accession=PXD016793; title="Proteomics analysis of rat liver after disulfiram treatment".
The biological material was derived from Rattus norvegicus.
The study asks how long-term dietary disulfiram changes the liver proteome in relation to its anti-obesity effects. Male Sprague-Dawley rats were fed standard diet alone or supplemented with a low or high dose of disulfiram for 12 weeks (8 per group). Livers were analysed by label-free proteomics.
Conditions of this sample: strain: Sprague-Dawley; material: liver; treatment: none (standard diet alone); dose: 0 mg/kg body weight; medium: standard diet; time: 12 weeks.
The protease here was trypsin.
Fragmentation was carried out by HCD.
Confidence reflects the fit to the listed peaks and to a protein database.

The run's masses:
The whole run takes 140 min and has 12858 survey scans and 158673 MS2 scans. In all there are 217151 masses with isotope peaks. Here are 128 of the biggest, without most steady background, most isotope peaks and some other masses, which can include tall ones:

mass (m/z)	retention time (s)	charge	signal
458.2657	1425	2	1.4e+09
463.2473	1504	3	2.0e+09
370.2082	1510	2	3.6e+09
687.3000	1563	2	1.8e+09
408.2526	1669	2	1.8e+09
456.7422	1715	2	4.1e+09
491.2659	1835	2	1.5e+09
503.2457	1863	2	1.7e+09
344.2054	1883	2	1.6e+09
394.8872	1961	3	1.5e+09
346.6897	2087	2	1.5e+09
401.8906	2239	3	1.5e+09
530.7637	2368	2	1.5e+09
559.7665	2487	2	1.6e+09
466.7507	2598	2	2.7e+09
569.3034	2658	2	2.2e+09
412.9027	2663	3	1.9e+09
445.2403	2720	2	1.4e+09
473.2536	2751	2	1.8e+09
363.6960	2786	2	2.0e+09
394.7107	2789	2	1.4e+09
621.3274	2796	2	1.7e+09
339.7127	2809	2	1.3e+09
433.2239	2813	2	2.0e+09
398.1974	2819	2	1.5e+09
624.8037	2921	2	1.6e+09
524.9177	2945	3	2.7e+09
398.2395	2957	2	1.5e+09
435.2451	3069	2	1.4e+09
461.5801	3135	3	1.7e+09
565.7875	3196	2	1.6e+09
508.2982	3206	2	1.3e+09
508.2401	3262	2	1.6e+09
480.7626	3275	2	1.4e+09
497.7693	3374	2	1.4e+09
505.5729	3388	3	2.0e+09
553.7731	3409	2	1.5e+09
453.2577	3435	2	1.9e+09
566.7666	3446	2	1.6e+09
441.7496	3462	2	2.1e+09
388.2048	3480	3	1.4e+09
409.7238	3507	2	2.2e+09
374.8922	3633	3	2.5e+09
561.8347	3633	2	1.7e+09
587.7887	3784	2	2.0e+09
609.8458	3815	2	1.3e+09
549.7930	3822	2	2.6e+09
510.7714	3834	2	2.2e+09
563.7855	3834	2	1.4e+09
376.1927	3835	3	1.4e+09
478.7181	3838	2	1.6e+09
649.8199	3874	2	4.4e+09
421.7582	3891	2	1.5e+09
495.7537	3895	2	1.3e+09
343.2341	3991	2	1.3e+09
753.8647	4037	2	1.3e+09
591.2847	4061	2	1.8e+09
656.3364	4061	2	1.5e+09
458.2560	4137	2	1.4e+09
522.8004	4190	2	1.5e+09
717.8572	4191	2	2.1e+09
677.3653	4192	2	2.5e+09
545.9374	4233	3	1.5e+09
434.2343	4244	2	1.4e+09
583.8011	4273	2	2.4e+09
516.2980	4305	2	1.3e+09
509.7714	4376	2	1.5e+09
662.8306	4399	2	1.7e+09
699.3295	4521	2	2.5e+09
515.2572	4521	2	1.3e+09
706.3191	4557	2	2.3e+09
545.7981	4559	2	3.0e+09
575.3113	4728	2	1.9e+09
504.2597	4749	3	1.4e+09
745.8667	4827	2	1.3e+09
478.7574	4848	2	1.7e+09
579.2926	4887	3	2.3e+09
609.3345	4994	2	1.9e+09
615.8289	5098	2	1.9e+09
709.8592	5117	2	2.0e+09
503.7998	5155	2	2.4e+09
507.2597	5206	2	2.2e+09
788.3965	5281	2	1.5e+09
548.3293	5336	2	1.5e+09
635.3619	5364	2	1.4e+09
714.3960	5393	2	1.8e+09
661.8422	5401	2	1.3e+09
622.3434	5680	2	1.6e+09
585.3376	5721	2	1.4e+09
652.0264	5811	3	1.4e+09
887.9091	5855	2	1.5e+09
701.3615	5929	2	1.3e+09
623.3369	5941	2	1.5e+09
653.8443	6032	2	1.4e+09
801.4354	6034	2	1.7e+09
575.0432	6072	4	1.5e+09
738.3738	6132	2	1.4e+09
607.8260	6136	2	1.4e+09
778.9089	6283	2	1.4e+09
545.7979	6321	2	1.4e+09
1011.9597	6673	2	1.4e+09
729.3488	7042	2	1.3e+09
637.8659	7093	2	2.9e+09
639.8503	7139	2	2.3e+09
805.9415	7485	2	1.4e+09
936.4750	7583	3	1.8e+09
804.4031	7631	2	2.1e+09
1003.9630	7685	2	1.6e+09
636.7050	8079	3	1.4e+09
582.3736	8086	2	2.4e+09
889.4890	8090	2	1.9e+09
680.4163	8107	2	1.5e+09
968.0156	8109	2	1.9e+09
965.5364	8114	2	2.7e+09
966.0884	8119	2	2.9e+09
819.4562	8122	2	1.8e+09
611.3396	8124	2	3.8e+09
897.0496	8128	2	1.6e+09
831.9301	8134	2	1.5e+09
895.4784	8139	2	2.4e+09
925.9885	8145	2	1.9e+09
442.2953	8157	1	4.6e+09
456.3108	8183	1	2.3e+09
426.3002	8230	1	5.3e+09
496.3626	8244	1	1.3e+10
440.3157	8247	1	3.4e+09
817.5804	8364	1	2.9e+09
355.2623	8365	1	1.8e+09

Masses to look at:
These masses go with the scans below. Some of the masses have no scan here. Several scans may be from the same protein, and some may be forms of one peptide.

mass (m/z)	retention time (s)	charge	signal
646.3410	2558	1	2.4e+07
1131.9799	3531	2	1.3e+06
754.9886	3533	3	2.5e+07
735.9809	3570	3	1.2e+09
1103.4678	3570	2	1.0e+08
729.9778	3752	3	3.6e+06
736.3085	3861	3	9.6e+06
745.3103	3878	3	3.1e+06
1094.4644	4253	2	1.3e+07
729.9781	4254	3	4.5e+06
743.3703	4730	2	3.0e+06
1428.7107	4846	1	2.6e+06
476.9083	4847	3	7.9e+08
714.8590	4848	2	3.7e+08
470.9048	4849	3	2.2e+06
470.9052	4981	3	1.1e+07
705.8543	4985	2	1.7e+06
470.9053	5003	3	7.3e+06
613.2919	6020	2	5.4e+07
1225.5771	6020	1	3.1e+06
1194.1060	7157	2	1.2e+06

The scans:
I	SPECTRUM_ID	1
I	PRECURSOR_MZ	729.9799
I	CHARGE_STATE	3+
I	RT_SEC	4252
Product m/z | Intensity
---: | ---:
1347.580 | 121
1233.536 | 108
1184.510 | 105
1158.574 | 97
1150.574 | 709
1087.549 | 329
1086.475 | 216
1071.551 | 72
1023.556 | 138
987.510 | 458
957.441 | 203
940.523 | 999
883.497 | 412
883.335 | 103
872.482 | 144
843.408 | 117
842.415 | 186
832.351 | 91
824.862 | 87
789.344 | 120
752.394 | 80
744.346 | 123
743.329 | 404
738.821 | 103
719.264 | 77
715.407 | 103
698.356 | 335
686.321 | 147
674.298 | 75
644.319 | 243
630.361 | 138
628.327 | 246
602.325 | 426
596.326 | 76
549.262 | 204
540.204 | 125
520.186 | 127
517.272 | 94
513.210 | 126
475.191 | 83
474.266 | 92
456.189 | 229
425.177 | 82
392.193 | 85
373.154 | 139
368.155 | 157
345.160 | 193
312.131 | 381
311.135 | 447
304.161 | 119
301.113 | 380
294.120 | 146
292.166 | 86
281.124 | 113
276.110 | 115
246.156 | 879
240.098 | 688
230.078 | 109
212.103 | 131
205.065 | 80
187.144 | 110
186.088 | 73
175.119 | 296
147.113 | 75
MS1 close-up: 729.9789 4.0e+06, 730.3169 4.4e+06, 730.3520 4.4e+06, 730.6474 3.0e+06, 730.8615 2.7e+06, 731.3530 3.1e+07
Identified fragments:
mz,ion
246.156,y2
240.098,b2
311.135,b3
301.113,int. AGGD
175.119,y1
1086.475,y10
549.262,y5
957.441,y9
842.415,y8
368.155,b4
686.321,y6
212.103,a2
540.204,b6
1347.580,y12
789.344,y14++
230.078,int. GGD
738.821,y13++
824.862,y15++
425.177,b5
674.298,y12++
186.088,int. AGG
Ranking: {"[Glu->pyro-Glu]-EQAGGDATENFEDVGHSTDAR": 0.75}

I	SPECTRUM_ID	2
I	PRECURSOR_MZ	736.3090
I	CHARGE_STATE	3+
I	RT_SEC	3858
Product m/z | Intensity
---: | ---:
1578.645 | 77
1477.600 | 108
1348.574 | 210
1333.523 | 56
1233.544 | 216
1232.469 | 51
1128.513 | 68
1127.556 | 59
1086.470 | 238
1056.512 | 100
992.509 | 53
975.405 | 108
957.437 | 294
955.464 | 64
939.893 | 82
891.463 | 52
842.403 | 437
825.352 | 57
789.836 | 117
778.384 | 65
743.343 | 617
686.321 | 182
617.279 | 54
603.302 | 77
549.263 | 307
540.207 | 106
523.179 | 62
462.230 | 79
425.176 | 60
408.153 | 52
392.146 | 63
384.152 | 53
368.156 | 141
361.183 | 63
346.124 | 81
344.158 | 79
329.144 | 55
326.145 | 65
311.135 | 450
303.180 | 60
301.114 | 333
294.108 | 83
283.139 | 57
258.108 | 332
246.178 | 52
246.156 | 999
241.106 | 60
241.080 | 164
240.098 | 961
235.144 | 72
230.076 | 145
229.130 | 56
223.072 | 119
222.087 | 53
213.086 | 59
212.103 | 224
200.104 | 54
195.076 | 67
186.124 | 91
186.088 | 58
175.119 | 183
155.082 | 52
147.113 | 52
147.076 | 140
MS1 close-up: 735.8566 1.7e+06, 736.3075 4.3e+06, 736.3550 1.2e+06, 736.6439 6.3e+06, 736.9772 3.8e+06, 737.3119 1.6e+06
Identified fragments:
mz,ion
246.156,y2
240.098,b2-H2O
743.343,y7
311.135,b3-H2O
842.403,y8
301.114,int. AGGD
258.108,b2
549.263,y5
957.437,y9
1086.470,y10
1233.544,y11
1348.574,y12
175.119,y1
686.321,y6
241.080,b2-NH3
230.076,int. GGD
368.156,b4-H2O
789.836,y14++
975.405,y19++
1477.600,y13
540.207,b6-H2O
939.893,y18++
346.124,int. TEN[Deamidated]
462.230,y4
344.158,y3-NH3
1578.645,y14
326.145,int. HST
361.183,y3
392.146,int. EN[Deamidated]F
425.176,b5-H2O
186.088,int. AGG
825.352,y15++
229.130,y2-NH3
329.144,b3
617.279,y11++
200.104,int. QA
1232.469,b12-H2O
Ranking: {"EQAGGDATEN[Deamidated]FEDVGHSTDAR": 0.99}

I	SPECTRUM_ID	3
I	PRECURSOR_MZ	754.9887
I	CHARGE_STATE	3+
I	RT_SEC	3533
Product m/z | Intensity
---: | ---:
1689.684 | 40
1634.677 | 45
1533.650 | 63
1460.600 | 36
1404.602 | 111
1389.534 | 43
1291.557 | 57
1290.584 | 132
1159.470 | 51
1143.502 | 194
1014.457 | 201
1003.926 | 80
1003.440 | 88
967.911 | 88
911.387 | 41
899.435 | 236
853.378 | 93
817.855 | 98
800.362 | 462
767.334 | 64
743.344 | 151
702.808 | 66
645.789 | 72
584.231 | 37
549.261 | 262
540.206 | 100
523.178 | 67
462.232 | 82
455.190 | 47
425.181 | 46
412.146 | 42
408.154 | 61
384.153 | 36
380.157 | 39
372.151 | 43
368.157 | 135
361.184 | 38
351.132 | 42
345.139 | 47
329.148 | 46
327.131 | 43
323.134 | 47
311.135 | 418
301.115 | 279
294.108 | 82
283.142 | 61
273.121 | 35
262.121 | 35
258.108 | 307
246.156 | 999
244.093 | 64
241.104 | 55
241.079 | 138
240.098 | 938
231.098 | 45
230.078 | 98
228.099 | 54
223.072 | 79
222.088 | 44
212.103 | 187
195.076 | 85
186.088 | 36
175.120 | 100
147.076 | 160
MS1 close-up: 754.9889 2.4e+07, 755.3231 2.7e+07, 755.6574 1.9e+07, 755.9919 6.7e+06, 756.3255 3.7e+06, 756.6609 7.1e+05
Against scan 2, the neutral mass is about 56.04 Da heavier. Shared peaks include scan 2's b2, b3, y1, y2, y3, y4 and y5. Shifted by that mass, divided by the ion's charge: that scan's y12 to 1404.602, y13 to 1533.650, y14 to 1634.677, y14++ to 817.855, y15++ to 853.378.
Identified fragments:
mz,ion
246.156,y2
240.098,b2-H2O
800.362,y7
311.135,b3-H2O
258.108,b2
301.115,int. AGGD
549.261,y5
899.435,y8
1014.457,y9
1143.502,y10
743.344,y6
241.079,b2-NH3
368.157,b4-H2O
1290.584,y11
1404.602,y12
175.120,y1
540.206,b6-H2O
230.078,int. GGD
817.855,y14++
853.378,y15++
967.911,y18++
1003.440,y19++
462.232,y4
645.789,y11++
702.808,y12++
767.334,y13++
244.093,int. EN
1533.650,y13
345.139,int. TEN
329.148,b3
425.181,b5-H2O
231.098,int. TE
1634.677,y14
327.131,int. TEN-H2O
361.184,y3
186.088,int. AGG
262.121,int. NF
Ranking: {"EQAGGDATENFEDVGH[Carbamidomethyl]STDAR": 0.90}

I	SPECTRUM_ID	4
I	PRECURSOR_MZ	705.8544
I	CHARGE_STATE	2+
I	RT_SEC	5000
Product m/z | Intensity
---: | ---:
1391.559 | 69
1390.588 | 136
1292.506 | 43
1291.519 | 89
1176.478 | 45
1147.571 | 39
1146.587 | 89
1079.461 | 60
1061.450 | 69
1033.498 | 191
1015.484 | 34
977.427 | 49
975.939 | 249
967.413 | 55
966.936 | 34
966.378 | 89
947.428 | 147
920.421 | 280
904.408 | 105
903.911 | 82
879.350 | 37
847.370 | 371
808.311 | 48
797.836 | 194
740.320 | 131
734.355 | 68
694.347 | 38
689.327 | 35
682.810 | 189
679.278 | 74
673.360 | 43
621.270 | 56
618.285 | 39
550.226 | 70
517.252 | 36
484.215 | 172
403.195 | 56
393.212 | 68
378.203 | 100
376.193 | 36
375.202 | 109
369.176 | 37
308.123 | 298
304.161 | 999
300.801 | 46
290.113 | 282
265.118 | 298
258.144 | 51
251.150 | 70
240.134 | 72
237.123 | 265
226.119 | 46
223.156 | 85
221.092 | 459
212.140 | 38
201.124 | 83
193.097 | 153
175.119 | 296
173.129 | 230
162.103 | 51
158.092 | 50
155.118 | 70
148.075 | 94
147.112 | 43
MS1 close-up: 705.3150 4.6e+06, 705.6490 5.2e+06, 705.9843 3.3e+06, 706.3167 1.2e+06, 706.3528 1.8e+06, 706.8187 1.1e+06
Identified fragments:
mz,ion
265.118,b2
175.119,y1
920.421,y8
237.123,a2
1033.498,y9
484.215,y4
378.203,b3
1146.587,y10
734.355,y6
621.270,y5
158.092,y1-NH3
517.252,y9++
1015.484,y9-H2O
Ranking: {"TYIIGELHPDD[Dehydrated]R": 0.45, "TYIIGELHPD[Dehydrated]DR": 0.45}
The doubt is over which residue is modified.

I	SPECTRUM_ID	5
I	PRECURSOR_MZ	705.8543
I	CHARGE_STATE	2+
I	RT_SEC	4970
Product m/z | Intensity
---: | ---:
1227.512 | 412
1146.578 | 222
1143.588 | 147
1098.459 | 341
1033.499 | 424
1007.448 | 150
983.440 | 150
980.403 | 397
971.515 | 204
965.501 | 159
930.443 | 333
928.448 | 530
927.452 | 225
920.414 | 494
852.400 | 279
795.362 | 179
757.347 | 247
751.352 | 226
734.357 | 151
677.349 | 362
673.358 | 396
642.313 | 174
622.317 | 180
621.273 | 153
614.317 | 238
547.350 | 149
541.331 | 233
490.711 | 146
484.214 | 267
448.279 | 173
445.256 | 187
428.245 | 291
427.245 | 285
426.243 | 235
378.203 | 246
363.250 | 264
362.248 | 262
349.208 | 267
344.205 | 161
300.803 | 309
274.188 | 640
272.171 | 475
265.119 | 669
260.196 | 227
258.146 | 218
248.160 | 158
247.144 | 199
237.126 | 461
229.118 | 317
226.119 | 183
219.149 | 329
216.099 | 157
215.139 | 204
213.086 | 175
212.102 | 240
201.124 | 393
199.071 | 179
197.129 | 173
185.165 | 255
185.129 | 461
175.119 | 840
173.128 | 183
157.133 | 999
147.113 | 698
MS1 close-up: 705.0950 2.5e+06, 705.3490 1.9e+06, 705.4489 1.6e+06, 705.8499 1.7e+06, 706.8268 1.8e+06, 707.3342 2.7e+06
Identified fragments:
mz,ion
175.119,y1
265.119,b2
920.414,y8
237.126,a2
1033.499,y9
677.349,b6
484.214,y4
378.203,b3
1146.578,y10
621.273,y5
734.357,y6
Ranking: {"TYIIGELHPD[Dehydrated]DR": 0.45, "TYIIGELHPDD[Dehydrated]R": 0.45}
The doubt is over which residue is modified.

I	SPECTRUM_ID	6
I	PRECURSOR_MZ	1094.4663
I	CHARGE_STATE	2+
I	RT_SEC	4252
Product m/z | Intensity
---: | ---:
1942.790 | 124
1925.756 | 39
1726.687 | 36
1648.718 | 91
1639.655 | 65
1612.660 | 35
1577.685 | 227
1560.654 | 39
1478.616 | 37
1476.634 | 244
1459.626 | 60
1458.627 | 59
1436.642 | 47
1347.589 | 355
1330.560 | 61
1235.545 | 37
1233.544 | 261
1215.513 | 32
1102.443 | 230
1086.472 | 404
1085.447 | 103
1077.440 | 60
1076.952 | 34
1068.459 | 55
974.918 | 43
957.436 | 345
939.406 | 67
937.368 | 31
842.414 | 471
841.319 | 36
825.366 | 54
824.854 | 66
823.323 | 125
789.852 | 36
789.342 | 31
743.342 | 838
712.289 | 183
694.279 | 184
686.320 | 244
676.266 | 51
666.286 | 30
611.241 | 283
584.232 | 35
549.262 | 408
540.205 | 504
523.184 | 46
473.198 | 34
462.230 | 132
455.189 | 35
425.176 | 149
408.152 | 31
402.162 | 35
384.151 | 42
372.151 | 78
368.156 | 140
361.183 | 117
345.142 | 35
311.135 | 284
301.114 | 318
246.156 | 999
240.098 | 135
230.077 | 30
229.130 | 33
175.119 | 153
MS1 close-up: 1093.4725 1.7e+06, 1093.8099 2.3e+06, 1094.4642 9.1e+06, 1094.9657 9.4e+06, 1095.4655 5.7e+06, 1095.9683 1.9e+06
Relative to scan 3, this peptide measures about 75.03 Da lighter. The peaks in common include that scan's y1, y2, y3, y4 and y5.
Identified fragments:
mz,ion
246.156,y2
743.342,y7
540.205,b6
842.414,y8
549.262,y5
1086.472,y10
1347.589,y12
957.436,y9
301.114,int. AGGD
311.135,b3
611.241,b7
1233.544,y11
686.320,y6
1476.634,y13
1102.443,b11
1577.685,y14
694.279,b8-H2O
712.289,b8
175.119,y1
425.176,b5
368.156,b4
240.098,b2
462.230,y4
823.323,b9-H2O
361.183,y3
1085.447,p-H2O++
1648.718,y15
939.406,y18++
824.854,y15++
1639.655,b16
1330.560,y12-NH3
1459.626,y13-H2O isotope
1458.627,y13-H2O
1068.459,y10-H2O
974.918,y19++
1560.654,y14-NH3
1925.756,b19-NH3
1726.687,b17
345.142,int. TEN
229.130,y2-NH3
408.152,b5-NH3
937.368,b10-H2O
789.342,y14++
230.077,int. GGD
Ranking: {"[Glu->pyro-Glu]-EQAGGDATENFEDVGHSTDAR": 0.75}

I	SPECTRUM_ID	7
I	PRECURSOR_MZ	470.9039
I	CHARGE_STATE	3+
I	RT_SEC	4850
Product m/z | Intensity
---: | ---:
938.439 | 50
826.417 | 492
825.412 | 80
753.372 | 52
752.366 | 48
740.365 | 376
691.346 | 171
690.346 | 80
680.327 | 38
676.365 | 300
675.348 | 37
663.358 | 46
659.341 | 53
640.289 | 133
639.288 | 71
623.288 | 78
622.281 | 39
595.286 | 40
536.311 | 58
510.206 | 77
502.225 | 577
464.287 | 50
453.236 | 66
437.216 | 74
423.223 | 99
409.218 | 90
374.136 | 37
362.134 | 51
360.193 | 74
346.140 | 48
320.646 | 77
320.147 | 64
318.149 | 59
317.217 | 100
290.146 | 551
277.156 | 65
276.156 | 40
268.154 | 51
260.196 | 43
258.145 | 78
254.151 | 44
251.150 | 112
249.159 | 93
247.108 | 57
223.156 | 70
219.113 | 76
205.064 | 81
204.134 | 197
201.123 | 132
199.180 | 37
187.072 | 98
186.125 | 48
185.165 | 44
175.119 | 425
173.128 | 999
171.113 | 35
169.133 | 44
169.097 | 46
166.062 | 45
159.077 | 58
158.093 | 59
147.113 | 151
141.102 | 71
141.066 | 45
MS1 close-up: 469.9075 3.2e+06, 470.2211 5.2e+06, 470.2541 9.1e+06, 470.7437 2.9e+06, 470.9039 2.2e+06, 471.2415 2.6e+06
Identified fragments:
mz,ion
502.225,y4
290.146,y2
175.119,y1
219.113,a2
437.216,int. GELH
360.193,b3
639.288,y5
320.147,y5++
158.093,y1-NH3
247.108,b2
659.341,b6
938.439,y8
752.366,y6
Ranking: {"T[Dehydrated]YIIGELHPDDR": 0.85}

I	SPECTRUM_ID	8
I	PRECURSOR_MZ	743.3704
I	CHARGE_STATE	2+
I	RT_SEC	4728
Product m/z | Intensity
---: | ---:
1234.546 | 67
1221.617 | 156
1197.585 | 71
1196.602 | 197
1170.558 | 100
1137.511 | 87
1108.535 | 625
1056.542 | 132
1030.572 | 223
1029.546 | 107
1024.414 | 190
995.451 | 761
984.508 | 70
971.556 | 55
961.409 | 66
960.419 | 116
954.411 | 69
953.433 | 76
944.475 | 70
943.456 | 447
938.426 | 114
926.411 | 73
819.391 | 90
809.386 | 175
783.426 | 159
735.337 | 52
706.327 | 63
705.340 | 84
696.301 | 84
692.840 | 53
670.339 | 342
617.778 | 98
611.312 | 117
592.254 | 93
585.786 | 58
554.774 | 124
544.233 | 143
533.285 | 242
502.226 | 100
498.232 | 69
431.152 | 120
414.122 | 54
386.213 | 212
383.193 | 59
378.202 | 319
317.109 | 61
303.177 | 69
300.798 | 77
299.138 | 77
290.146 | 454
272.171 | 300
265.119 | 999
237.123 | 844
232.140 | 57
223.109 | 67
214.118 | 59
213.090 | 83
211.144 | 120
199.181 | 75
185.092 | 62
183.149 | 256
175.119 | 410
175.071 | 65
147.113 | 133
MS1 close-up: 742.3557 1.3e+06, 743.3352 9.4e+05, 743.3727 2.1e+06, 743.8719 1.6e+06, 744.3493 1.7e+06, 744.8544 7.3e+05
Relative to scan 7, the neutral mass is about 75.04 Da heavier. Shared peaks include that scan's y1, y2 and y4.
Identified fragments:
mz,ion
265.119,b2
237.123,a2
995.451,y8
1108.535,y9
290.146,y2
175.119,y1
378.202,b3
1196.602,b10
809.386,y6
1221.617,y10
554.774,y9++
611.312,y10++
938.426,y7
502.226,y4
696.301,y5
984.508,b8
498.232,y8++
692.840,y11++
Ranking: {"TYIIGELH[Carbamidomethyl]PDDR": 0.90}

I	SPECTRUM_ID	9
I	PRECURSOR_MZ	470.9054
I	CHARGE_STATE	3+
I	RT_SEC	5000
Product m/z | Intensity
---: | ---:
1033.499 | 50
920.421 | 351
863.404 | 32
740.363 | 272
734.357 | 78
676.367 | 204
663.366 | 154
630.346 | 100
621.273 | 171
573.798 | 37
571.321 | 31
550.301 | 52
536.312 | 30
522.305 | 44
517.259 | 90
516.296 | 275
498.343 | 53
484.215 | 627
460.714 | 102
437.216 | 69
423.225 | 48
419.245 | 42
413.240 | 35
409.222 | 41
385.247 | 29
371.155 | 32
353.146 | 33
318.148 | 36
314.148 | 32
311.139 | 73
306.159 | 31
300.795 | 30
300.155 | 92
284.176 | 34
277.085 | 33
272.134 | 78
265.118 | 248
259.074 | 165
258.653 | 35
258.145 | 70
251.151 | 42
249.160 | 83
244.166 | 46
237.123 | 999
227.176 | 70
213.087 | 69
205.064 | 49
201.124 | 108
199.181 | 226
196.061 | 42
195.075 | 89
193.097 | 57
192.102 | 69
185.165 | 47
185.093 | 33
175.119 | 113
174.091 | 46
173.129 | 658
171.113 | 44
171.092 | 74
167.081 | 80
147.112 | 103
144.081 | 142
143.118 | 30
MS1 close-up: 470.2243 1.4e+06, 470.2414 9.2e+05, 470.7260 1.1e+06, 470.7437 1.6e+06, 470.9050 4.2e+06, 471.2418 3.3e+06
Relative to scan 8, the neutral mass is about 75.03 Da lighter. Shared peaks include that scan's b2 and y1. Shifted by that mass, divided by the ion's charge: scan 8's y5 to 621.273, y6 to 734.357, y7 to 863.404, y8 to 920.421, y8++ to 460.714.
Identified fragments:
mz,ion
237.123,a2
484.215,y4
920.421,y8
265.118,b2
199.181,int. II-CO
621.273,y5
175.119,y1
460.714,y8++
300.155,int. IGE
517.259,y9++
734.357,y6
272.134,y2
311.139,y5++
227.176,int. II
213.087,int. PD
437.216,int. GELH
1033.499,y9
171.113,int. IG
251.151,int. LH
573.798,y10++
413.240,int. IIGE
185.093,int. PD-CO
863.404,y7
143.118,int. IG-CO
Ranking: {"TYIIGELHPDD[Dehydrated]R": 0.75, "TYIIGELHPD[Dehydrated]DR": 0.10}
The doubt is over which residue is modified.

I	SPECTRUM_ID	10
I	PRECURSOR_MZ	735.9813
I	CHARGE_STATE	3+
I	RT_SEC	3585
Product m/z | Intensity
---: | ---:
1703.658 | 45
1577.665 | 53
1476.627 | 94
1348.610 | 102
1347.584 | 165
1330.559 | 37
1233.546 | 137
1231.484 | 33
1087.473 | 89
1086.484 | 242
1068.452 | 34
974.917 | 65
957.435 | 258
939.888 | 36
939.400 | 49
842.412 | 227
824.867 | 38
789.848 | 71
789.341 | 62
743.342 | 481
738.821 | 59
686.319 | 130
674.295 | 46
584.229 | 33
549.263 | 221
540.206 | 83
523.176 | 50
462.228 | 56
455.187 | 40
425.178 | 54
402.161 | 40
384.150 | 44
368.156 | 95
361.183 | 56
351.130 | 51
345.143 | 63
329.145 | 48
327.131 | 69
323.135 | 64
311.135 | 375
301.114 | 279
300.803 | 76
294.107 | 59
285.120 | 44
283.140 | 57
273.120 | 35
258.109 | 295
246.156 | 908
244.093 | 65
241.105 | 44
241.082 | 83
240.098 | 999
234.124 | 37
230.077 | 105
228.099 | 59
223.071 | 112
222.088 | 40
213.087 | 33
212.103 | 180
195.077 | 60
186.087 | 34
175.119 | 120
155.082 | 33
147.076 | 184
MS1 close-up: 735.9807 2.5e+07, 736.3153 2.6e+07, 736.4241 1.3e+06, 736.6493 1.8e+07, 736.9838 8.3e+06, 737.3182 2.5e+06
Compared with scan 3, the neutral mass is about 57.02 Da lighter. Recurring here: that scan's b2, b3, y1, y2, y3, y4 and y5. Shifted by that mass: scan 3's y6 to 686.319, y7 to 743.342, y8 to 842.412, y9 to 957.435, y10 to 1086.484.
Identified fragments:
mz,ion
240.098,b2-H2O
246.156,y2
743.342,y7
311.135,b3-H2O
258.109,b2
301.114,int. AGGD
957.435,y9
1086.484,y10
842.412,y8
549.263,y5
1347.584,y12
1233.546,y11
686.319,y6
175.119,y1
230.077,int. GGD
368.156,b4-H2O
1476.627,y13
241.082,b2-NH3
540.206,b6-H2O
789.848,y14++ isotope
327.131,int. TEN-H2O
974.917,y19++
244.093,int. EN
345.143,int. TEN
789.341,y14++
738.821,y13++
462.228,y4
361.183,y3
425.178,b5-H2O
1577.665,y14
939.400,y18++
329.145,b3
674.295,y12++
824.867,y15++
1330.559,y12-NH3
186.087,int. AGG
1231.484,b12-H2O
Ranking: {"EQAGGDATENFEDVGHSTDAR": 0.99}

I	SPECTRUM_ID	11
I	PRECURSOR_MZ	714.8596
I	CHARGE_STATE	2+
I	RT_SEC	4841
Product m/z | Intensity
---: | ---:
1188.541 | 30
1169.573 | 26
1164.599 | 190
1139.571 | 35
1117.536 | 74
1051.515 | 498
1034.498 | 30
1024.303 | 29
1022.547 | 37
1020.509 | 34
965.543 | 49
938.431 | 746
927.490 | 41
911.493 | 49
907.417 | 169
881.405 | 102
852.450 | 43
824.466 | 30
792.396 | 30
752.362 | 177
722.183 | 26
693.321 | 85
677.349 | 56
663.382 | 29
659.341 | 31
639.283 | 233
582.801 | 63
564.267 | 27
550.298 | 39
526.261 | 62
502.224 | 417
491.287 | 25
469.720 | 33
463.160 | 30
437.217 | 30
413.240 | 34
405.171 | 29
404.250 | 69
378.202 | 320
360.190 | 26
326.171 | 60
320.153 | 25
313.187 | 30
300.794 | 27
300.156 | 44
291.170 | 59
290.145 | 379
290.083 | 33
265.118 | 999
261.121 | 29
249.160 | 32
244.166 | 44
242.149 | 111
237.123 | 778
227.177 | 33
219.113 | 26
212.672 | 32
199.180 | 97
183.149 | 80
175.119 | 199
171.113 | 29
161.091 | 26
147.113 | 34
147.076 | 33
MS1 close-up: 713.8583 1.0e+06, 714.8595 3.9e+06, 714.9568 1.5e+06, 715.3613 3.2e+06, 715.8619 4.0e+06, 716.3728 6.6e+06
Relative to scan 8, this peptide measures about 57.02 Da lighter. Recurring here: that scan's b2, b3, y1, y2 and y4. Moved by the same mass: that scan's b8 to 927.490, b10 to 1139.571, y5 to 639.283, y6 to 752.362, y7 to 881.405.
Identified fragments:
mz,ion
265.118,b2
237.123,a2
938.431,y8
1051.515,y9
502.224,y4
290.145,y2
378.202,b3
639.283,y5
175.119,y1
1164.599,y10
752.362,y6
881.405,y7
199.180,int. II-CO
582.801,y10++
526.261,y9++
677.349,b6
300.156,int. IGE
927.490,b8
1139.571,b10
413.240,int. IIGE
227.177,int. II
469.720,y8++
659.341,b6-H2O
1034.498,y9-NH3
405.171,y3
171.113,int. IG
360.190,b3-H2O
491.287,b4
Ranking: {"TYIIGELHPDDR": 0.99}
Apparently also in the isolation window: STNC[Carbamidomethyl]C[Carbamidomethyl]GDNDPIDVC[Carbamidomethyl]EIGSK, charge 3, m/z 714.29; its peaks: y1 147.113, y4 404.250, b4 463.160, y6 693.321, y7 792.396, y8 907.417, b9 1024.303

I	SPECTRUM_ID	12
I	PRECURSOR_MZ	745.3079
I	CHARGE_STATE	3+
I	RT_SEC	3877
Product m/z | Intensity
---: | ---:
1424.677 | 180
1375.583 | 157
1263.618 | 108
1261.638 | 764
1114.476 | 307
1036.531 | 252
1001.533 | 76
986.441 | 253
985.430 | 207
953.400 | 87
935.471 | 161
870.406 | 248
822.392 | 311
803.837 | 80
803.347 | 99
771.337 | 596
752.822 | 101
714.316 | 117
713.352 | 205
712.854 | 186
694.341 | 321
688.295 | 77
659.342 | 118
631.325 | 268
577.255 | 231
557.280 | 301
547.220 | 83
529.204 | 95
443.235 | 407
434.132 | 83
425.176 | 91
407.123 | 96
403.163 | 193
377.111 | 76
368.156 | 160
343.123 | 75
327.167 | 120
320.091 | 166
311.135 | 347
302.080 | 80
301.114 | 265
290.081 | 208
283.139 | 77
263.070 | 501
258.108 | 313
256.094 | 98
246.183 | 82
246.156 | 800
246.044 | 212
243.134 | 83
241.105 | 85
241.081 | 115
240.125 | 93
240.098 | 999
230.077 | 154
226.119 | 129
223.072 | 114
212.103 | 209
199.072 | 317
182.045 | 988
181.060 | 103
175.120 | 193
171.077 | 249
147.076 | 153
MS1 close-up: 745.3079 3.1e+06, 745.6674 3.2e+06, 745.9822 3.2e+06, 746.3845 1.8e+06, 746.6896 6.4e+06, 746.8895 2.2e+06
Against scan 10, the neutral mass is about 27.98 Da heavier. Recurring here: scan 10's b2, y1 and y2. Shifted by that mass: that scan's y5 to 577.255, y6 to 714.316, y7 to 771.337, y8 to 870.406, y9 to 985.430.
Identified fragments:
mz,ion
240.098,b2-H2O
246.156,y2
771.337,y7
311.135,b3-H2O
258.108,b2
1114.476,y10
301.114,int. AGGD
986.441,y9 isotope
870.406,y8
577.255,y5
985.430,y9
175.120,y1
368.156,b4-H2O
1375.583,y12
230.077,int. GGD
714.316,y6
241.081,b2-NH3
752.822,y13++
803.347,y14++
425.176,b5-H2O
953.400,y18++
688.295,y12++
Ranking: {"EQAGGDATENFEDVGHS[Formyl]TDAR": 0.55, "EQAGGDATENFEDVGHST[Formyl]DAR": 0.30}
The doubt is over which residue is modified.

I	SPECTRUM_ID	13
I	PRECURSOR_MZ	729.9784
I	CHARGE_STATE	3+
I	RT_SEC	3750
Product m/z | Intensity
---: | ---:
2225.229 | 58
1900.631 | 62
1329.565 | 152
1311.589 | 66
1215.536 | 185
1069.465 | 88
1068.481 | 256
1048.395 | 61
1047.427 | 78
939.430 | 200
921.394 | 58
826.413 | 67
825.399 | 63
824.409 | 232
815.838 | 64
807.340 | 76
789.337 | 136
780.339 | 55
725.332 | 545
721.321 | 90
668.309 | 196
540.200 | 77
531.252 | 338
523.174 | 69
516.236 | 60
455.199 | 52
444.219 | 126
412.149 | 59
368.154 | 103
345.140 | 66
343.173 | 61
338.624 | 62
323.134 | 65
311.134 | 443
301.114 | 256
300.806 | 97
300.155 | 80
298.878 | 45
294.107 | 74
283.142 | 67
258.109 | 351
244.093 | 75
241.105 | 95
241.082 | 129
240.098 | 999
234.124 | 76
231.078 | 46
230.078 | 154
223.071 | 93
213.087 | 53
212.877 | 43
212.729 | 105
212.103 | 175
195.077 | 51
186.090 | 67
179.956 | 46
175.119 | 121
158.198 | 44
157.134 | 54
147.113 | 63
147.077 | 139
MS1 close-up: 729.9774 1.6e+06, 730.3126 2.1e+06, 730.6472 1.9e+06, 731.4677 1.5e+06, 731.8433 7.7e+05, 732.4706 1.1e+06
Relative to scan 10, the neutral mass is about 18.01 Da lighter. Recurring here: scan 10's b2 and y1. Shifted by that mass: that scan's y3 to 343.173, y4 to 444.219, y5 to 531.252, y6 to 668.309, y7 to 725.332.
Identified fragments:
mz,ion
240.098,b2-H2O
725.332,y7
311.134,b3-H2O
258.109,b2
531.252,y5
1068.481,y10
301.114,int. AGGD
824.409,y8
939.430,y9
668.309,y6
1215.536,y11
230.078,int. GGD
1329.565,y12
241.082,b2-NH3
444.219,y4
175.119,y1
368.154,b4-H2O
540.200,b6-H2O
807.340,y15-NH3++
244.093,int. EN
345.140,int. TEN
1311.589,y12-H2O
343.173,y3
921.394,y18-H2O++
780.339,y14++
Ranking: {"EQAGGDATENFEDVGHSTD[Dehydrated]AR": 0.80, "EQAGGDATENFEDVGHST[Dehydrated]DAR": 0.05}
The doubt is over which residue is modified.

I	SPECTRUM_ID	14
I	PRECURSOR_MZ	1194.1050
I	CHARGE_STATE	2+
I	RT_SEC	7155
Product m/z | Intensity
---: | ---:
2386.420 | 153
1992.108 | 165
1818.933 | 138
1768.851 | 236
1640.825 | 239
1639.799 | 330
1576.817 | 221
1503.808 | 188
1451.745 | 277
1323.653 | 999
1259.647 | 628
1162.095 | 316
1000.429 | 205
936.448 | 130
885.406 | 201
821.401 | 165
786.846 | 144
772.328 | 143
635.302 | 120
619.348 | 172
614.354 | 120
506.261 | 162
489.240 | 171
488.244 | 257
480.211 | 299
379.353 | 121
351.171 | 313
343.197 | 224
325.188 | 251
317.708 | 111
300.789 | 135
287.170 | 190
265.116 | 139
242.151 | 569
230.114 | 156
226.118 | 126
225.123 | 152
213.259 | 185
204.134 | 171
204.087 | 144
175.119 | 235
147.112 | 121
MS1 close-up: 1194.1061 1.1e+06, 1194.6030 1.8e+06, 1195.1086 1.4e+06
Identified fragments:
mz,ion
1323.653,y11
1259.647,y11-CH4SO
242.151,b2
1639.799,y14
351.171,y3
480.211,y4
1451.745,y12
488.244,b4-H2O
325.188,b3-H2O
1768.851,y15
343.197,b3
1000.429,y8
885.406,y7
287.170,y3-CH4SO
619.348,b5
204.134,y2
489.240,b4-NH3
821.401,y7-CH4SO
506.261,b4
230.114,int. QT
225.123,b2-NH3
772.328,y6
265.116,int. TY
147.112,y1
Ranking: {"IQTYLESTKPIIDLYEEM[Oxidation]GK": 0.99}

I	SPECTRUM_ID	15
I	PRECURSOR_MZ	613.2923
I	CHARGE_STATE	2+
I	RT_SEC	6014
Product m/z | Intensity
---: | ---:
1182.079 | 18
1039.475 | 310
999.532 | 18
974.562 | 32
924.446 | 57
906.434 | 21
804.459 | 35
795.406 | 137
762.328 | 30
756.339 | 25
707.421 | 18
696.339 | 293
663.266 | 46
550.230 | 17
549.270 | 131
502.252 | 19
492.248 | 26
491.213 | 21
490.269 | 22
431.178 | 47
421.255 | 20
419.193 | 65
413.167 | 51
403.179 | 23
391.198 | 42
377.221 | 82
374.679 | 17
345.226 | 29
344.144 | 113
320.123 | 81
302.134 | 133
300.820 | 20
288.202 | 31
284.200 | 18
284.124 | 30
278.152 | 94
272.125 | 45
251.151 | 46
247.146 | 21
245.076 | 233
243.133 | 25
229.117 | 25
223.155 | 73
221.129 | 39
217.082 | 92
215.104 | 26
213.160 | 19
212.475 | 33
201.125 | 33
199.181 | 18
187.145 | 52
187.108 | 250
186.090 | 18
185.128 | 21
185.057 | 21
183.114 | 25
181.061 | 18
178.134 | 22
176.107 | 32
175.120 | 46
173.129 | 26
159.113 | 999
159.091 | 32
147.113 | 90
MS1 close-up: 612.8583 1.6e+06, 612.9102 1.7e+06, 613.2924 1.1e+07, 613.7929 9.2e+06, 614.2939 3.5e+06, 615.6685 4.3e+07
Identified fragments:
mz,ion
159.113,a2
1039.475,y9
696.339,y6
187.108,b2
245.076,int. DE
795.406,y7
302.134,b3
549.270,y5
344.144,int. VDE
278.152,y2
217.082,int. DE-CO
147.113,y1
377.221,y3
320.123,int. FGD
419.193,int. VFGD
924.446,y8
413.167,b4-H2O
431.178,b4
272.125,int. GDV
201.125,int. EV-CO
284.124,b3-H2O
215.104,int. VD
492.248,y4
229.117,int. EV
403.179,a4
247.146,int. VF
906.434,y8-H2O
491.213,int. DEVF
Ranking: {"SVDEVFGDVMK": 0.99}

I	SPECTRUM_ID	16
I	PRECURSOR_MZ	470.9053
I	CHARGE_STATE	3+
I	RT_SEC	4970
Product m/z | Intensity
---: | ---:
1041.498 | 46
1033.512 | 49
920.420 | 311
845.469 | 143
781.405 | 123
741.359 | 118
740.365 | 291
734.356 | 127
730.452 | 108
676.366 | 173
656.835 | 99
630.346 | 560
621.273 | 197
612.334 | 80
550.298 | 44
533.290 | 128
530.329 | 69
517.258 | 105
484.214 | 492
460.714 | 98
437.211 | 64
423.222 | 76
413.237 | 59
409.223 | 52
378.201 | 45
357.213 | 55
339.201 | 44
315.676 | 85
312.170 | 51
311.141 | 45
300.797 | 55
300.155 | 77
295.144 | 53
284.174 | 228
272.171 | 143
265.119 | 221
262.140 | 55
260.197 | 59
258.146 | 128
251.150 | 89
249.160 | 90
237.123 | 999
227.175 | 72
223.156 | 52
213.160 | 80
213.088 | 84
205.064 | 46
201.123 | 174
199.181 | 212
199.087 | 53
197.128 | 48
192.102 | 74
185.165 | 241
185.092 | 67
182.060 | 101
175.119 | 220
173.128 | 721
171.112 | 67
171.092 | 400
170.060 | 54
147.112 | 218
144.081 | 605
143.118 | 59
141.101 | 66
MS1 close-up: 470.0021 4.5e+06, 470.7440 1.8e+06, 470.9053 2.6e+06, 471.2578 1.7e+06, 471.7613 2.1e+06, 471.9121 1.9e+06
Identified fragments:
mz,ion
237.123,a2
484.214,y4
920.420,y8
265.119,b2
175.119,y1
621.273,y5
734.356,y6
517.258,y9++
460.714,y8++
300.155,int. IGE
437.211,int. GELH
413.237,int. IIGE
1033.512,y9
378.201,b3
311.141,y5++
Ranking: {"TYIIGELHPD[Dehydrated]DR": 0.45, "TYIIGELHPDD[Dehydrated]R": 0.45}
The doubt is over which residue is modified.

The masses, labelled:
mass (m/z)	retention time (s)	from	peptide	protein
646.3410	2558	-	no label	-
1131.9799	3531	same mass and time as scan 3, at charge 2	EQAGGDATENFEDVGH[Carbamidomethyl]STDAR	Cyb5a
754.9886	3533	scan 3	EQAGGDATENFEDVGH[Carbamidomethyl]STDAR	Cyb5a
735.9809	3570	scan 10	EQAGGDATENFEDVGHSTDAR	Cyb5a
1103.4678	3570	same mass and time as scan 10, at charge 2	EQAGGDATENFEDVGHSTDAR	Cyb5a
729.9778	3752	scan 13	EQAGGDATENFEDVGHSTD[Dehydrated]AR (site uncertain)	Cyb5a
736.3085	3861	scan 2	EQAGGDATEN[Deamidated]FEDVGHSTDAR	Cyb5a
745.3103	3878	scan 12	EQAGGDATENFEDVGHS[Formyl]TDAR (site uncertain)	Cyb5a
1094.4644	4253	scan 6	[Glu->pyro-Glu]-EQAGGDATENFEDVGHSTDAR (uncertain)	Cyb5a, if the peptide is right
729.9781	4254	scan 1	[Glu->pyro-Glu]-EQAGGDATENFEDVGHSTDAR (uncertain)	Cyb5a, if the peptide is right
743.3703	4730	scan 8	TYIIGELH[Carbamidomethyl]PDDR	Cyb5a
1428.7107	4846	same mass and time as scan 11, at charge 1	TYIIGELHPDDR	Cyb5a
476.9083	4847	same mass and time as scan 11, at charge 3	TYIIGELHPDDR	Cyb5a
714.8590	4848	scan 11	TYIIGELHPDDR	Cyb5a
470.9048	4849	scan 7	T[Dehydrated]YIIGELHPDDR	Cyb5a
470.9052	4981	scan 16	TYIIGELHPD[Dehydrated]DR (site uncertain)	Cyb5a
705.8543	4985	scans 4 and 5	TYIIGELHPDD[Dehydrated]R (site uncertain)	Cyb5a
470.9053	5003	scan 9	TYIIGELHPDD[Dehydrated]R (site uncertain)	Cyb5a
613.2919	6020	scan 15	SVDEVFGDVMK	Cmpk1
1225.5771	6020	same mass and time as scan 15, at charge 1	SVDEVFGDVMK	Cmpk1
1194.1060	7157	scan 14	IQTYLESTKPIIDLYEEM[Oxidation]GK	Cmpk1

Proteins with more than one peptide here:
- Scans 2, 3, 4, 5, 7, 8, 9, 10, 11, 12, 13 and 16: 2 peptides of Cytochrome b5 (Cyb5a, P00173). These scans cover residues 53-73 and 78-89 of its 134 residues. Scans 1 and 6 may belong here too.
- Scans 14 and 15: 2 peptides of UMP-CMP kinase (Cmpk1, Q4KM73). These scans cover residues 152-171 and 180-190 of its 196 residues.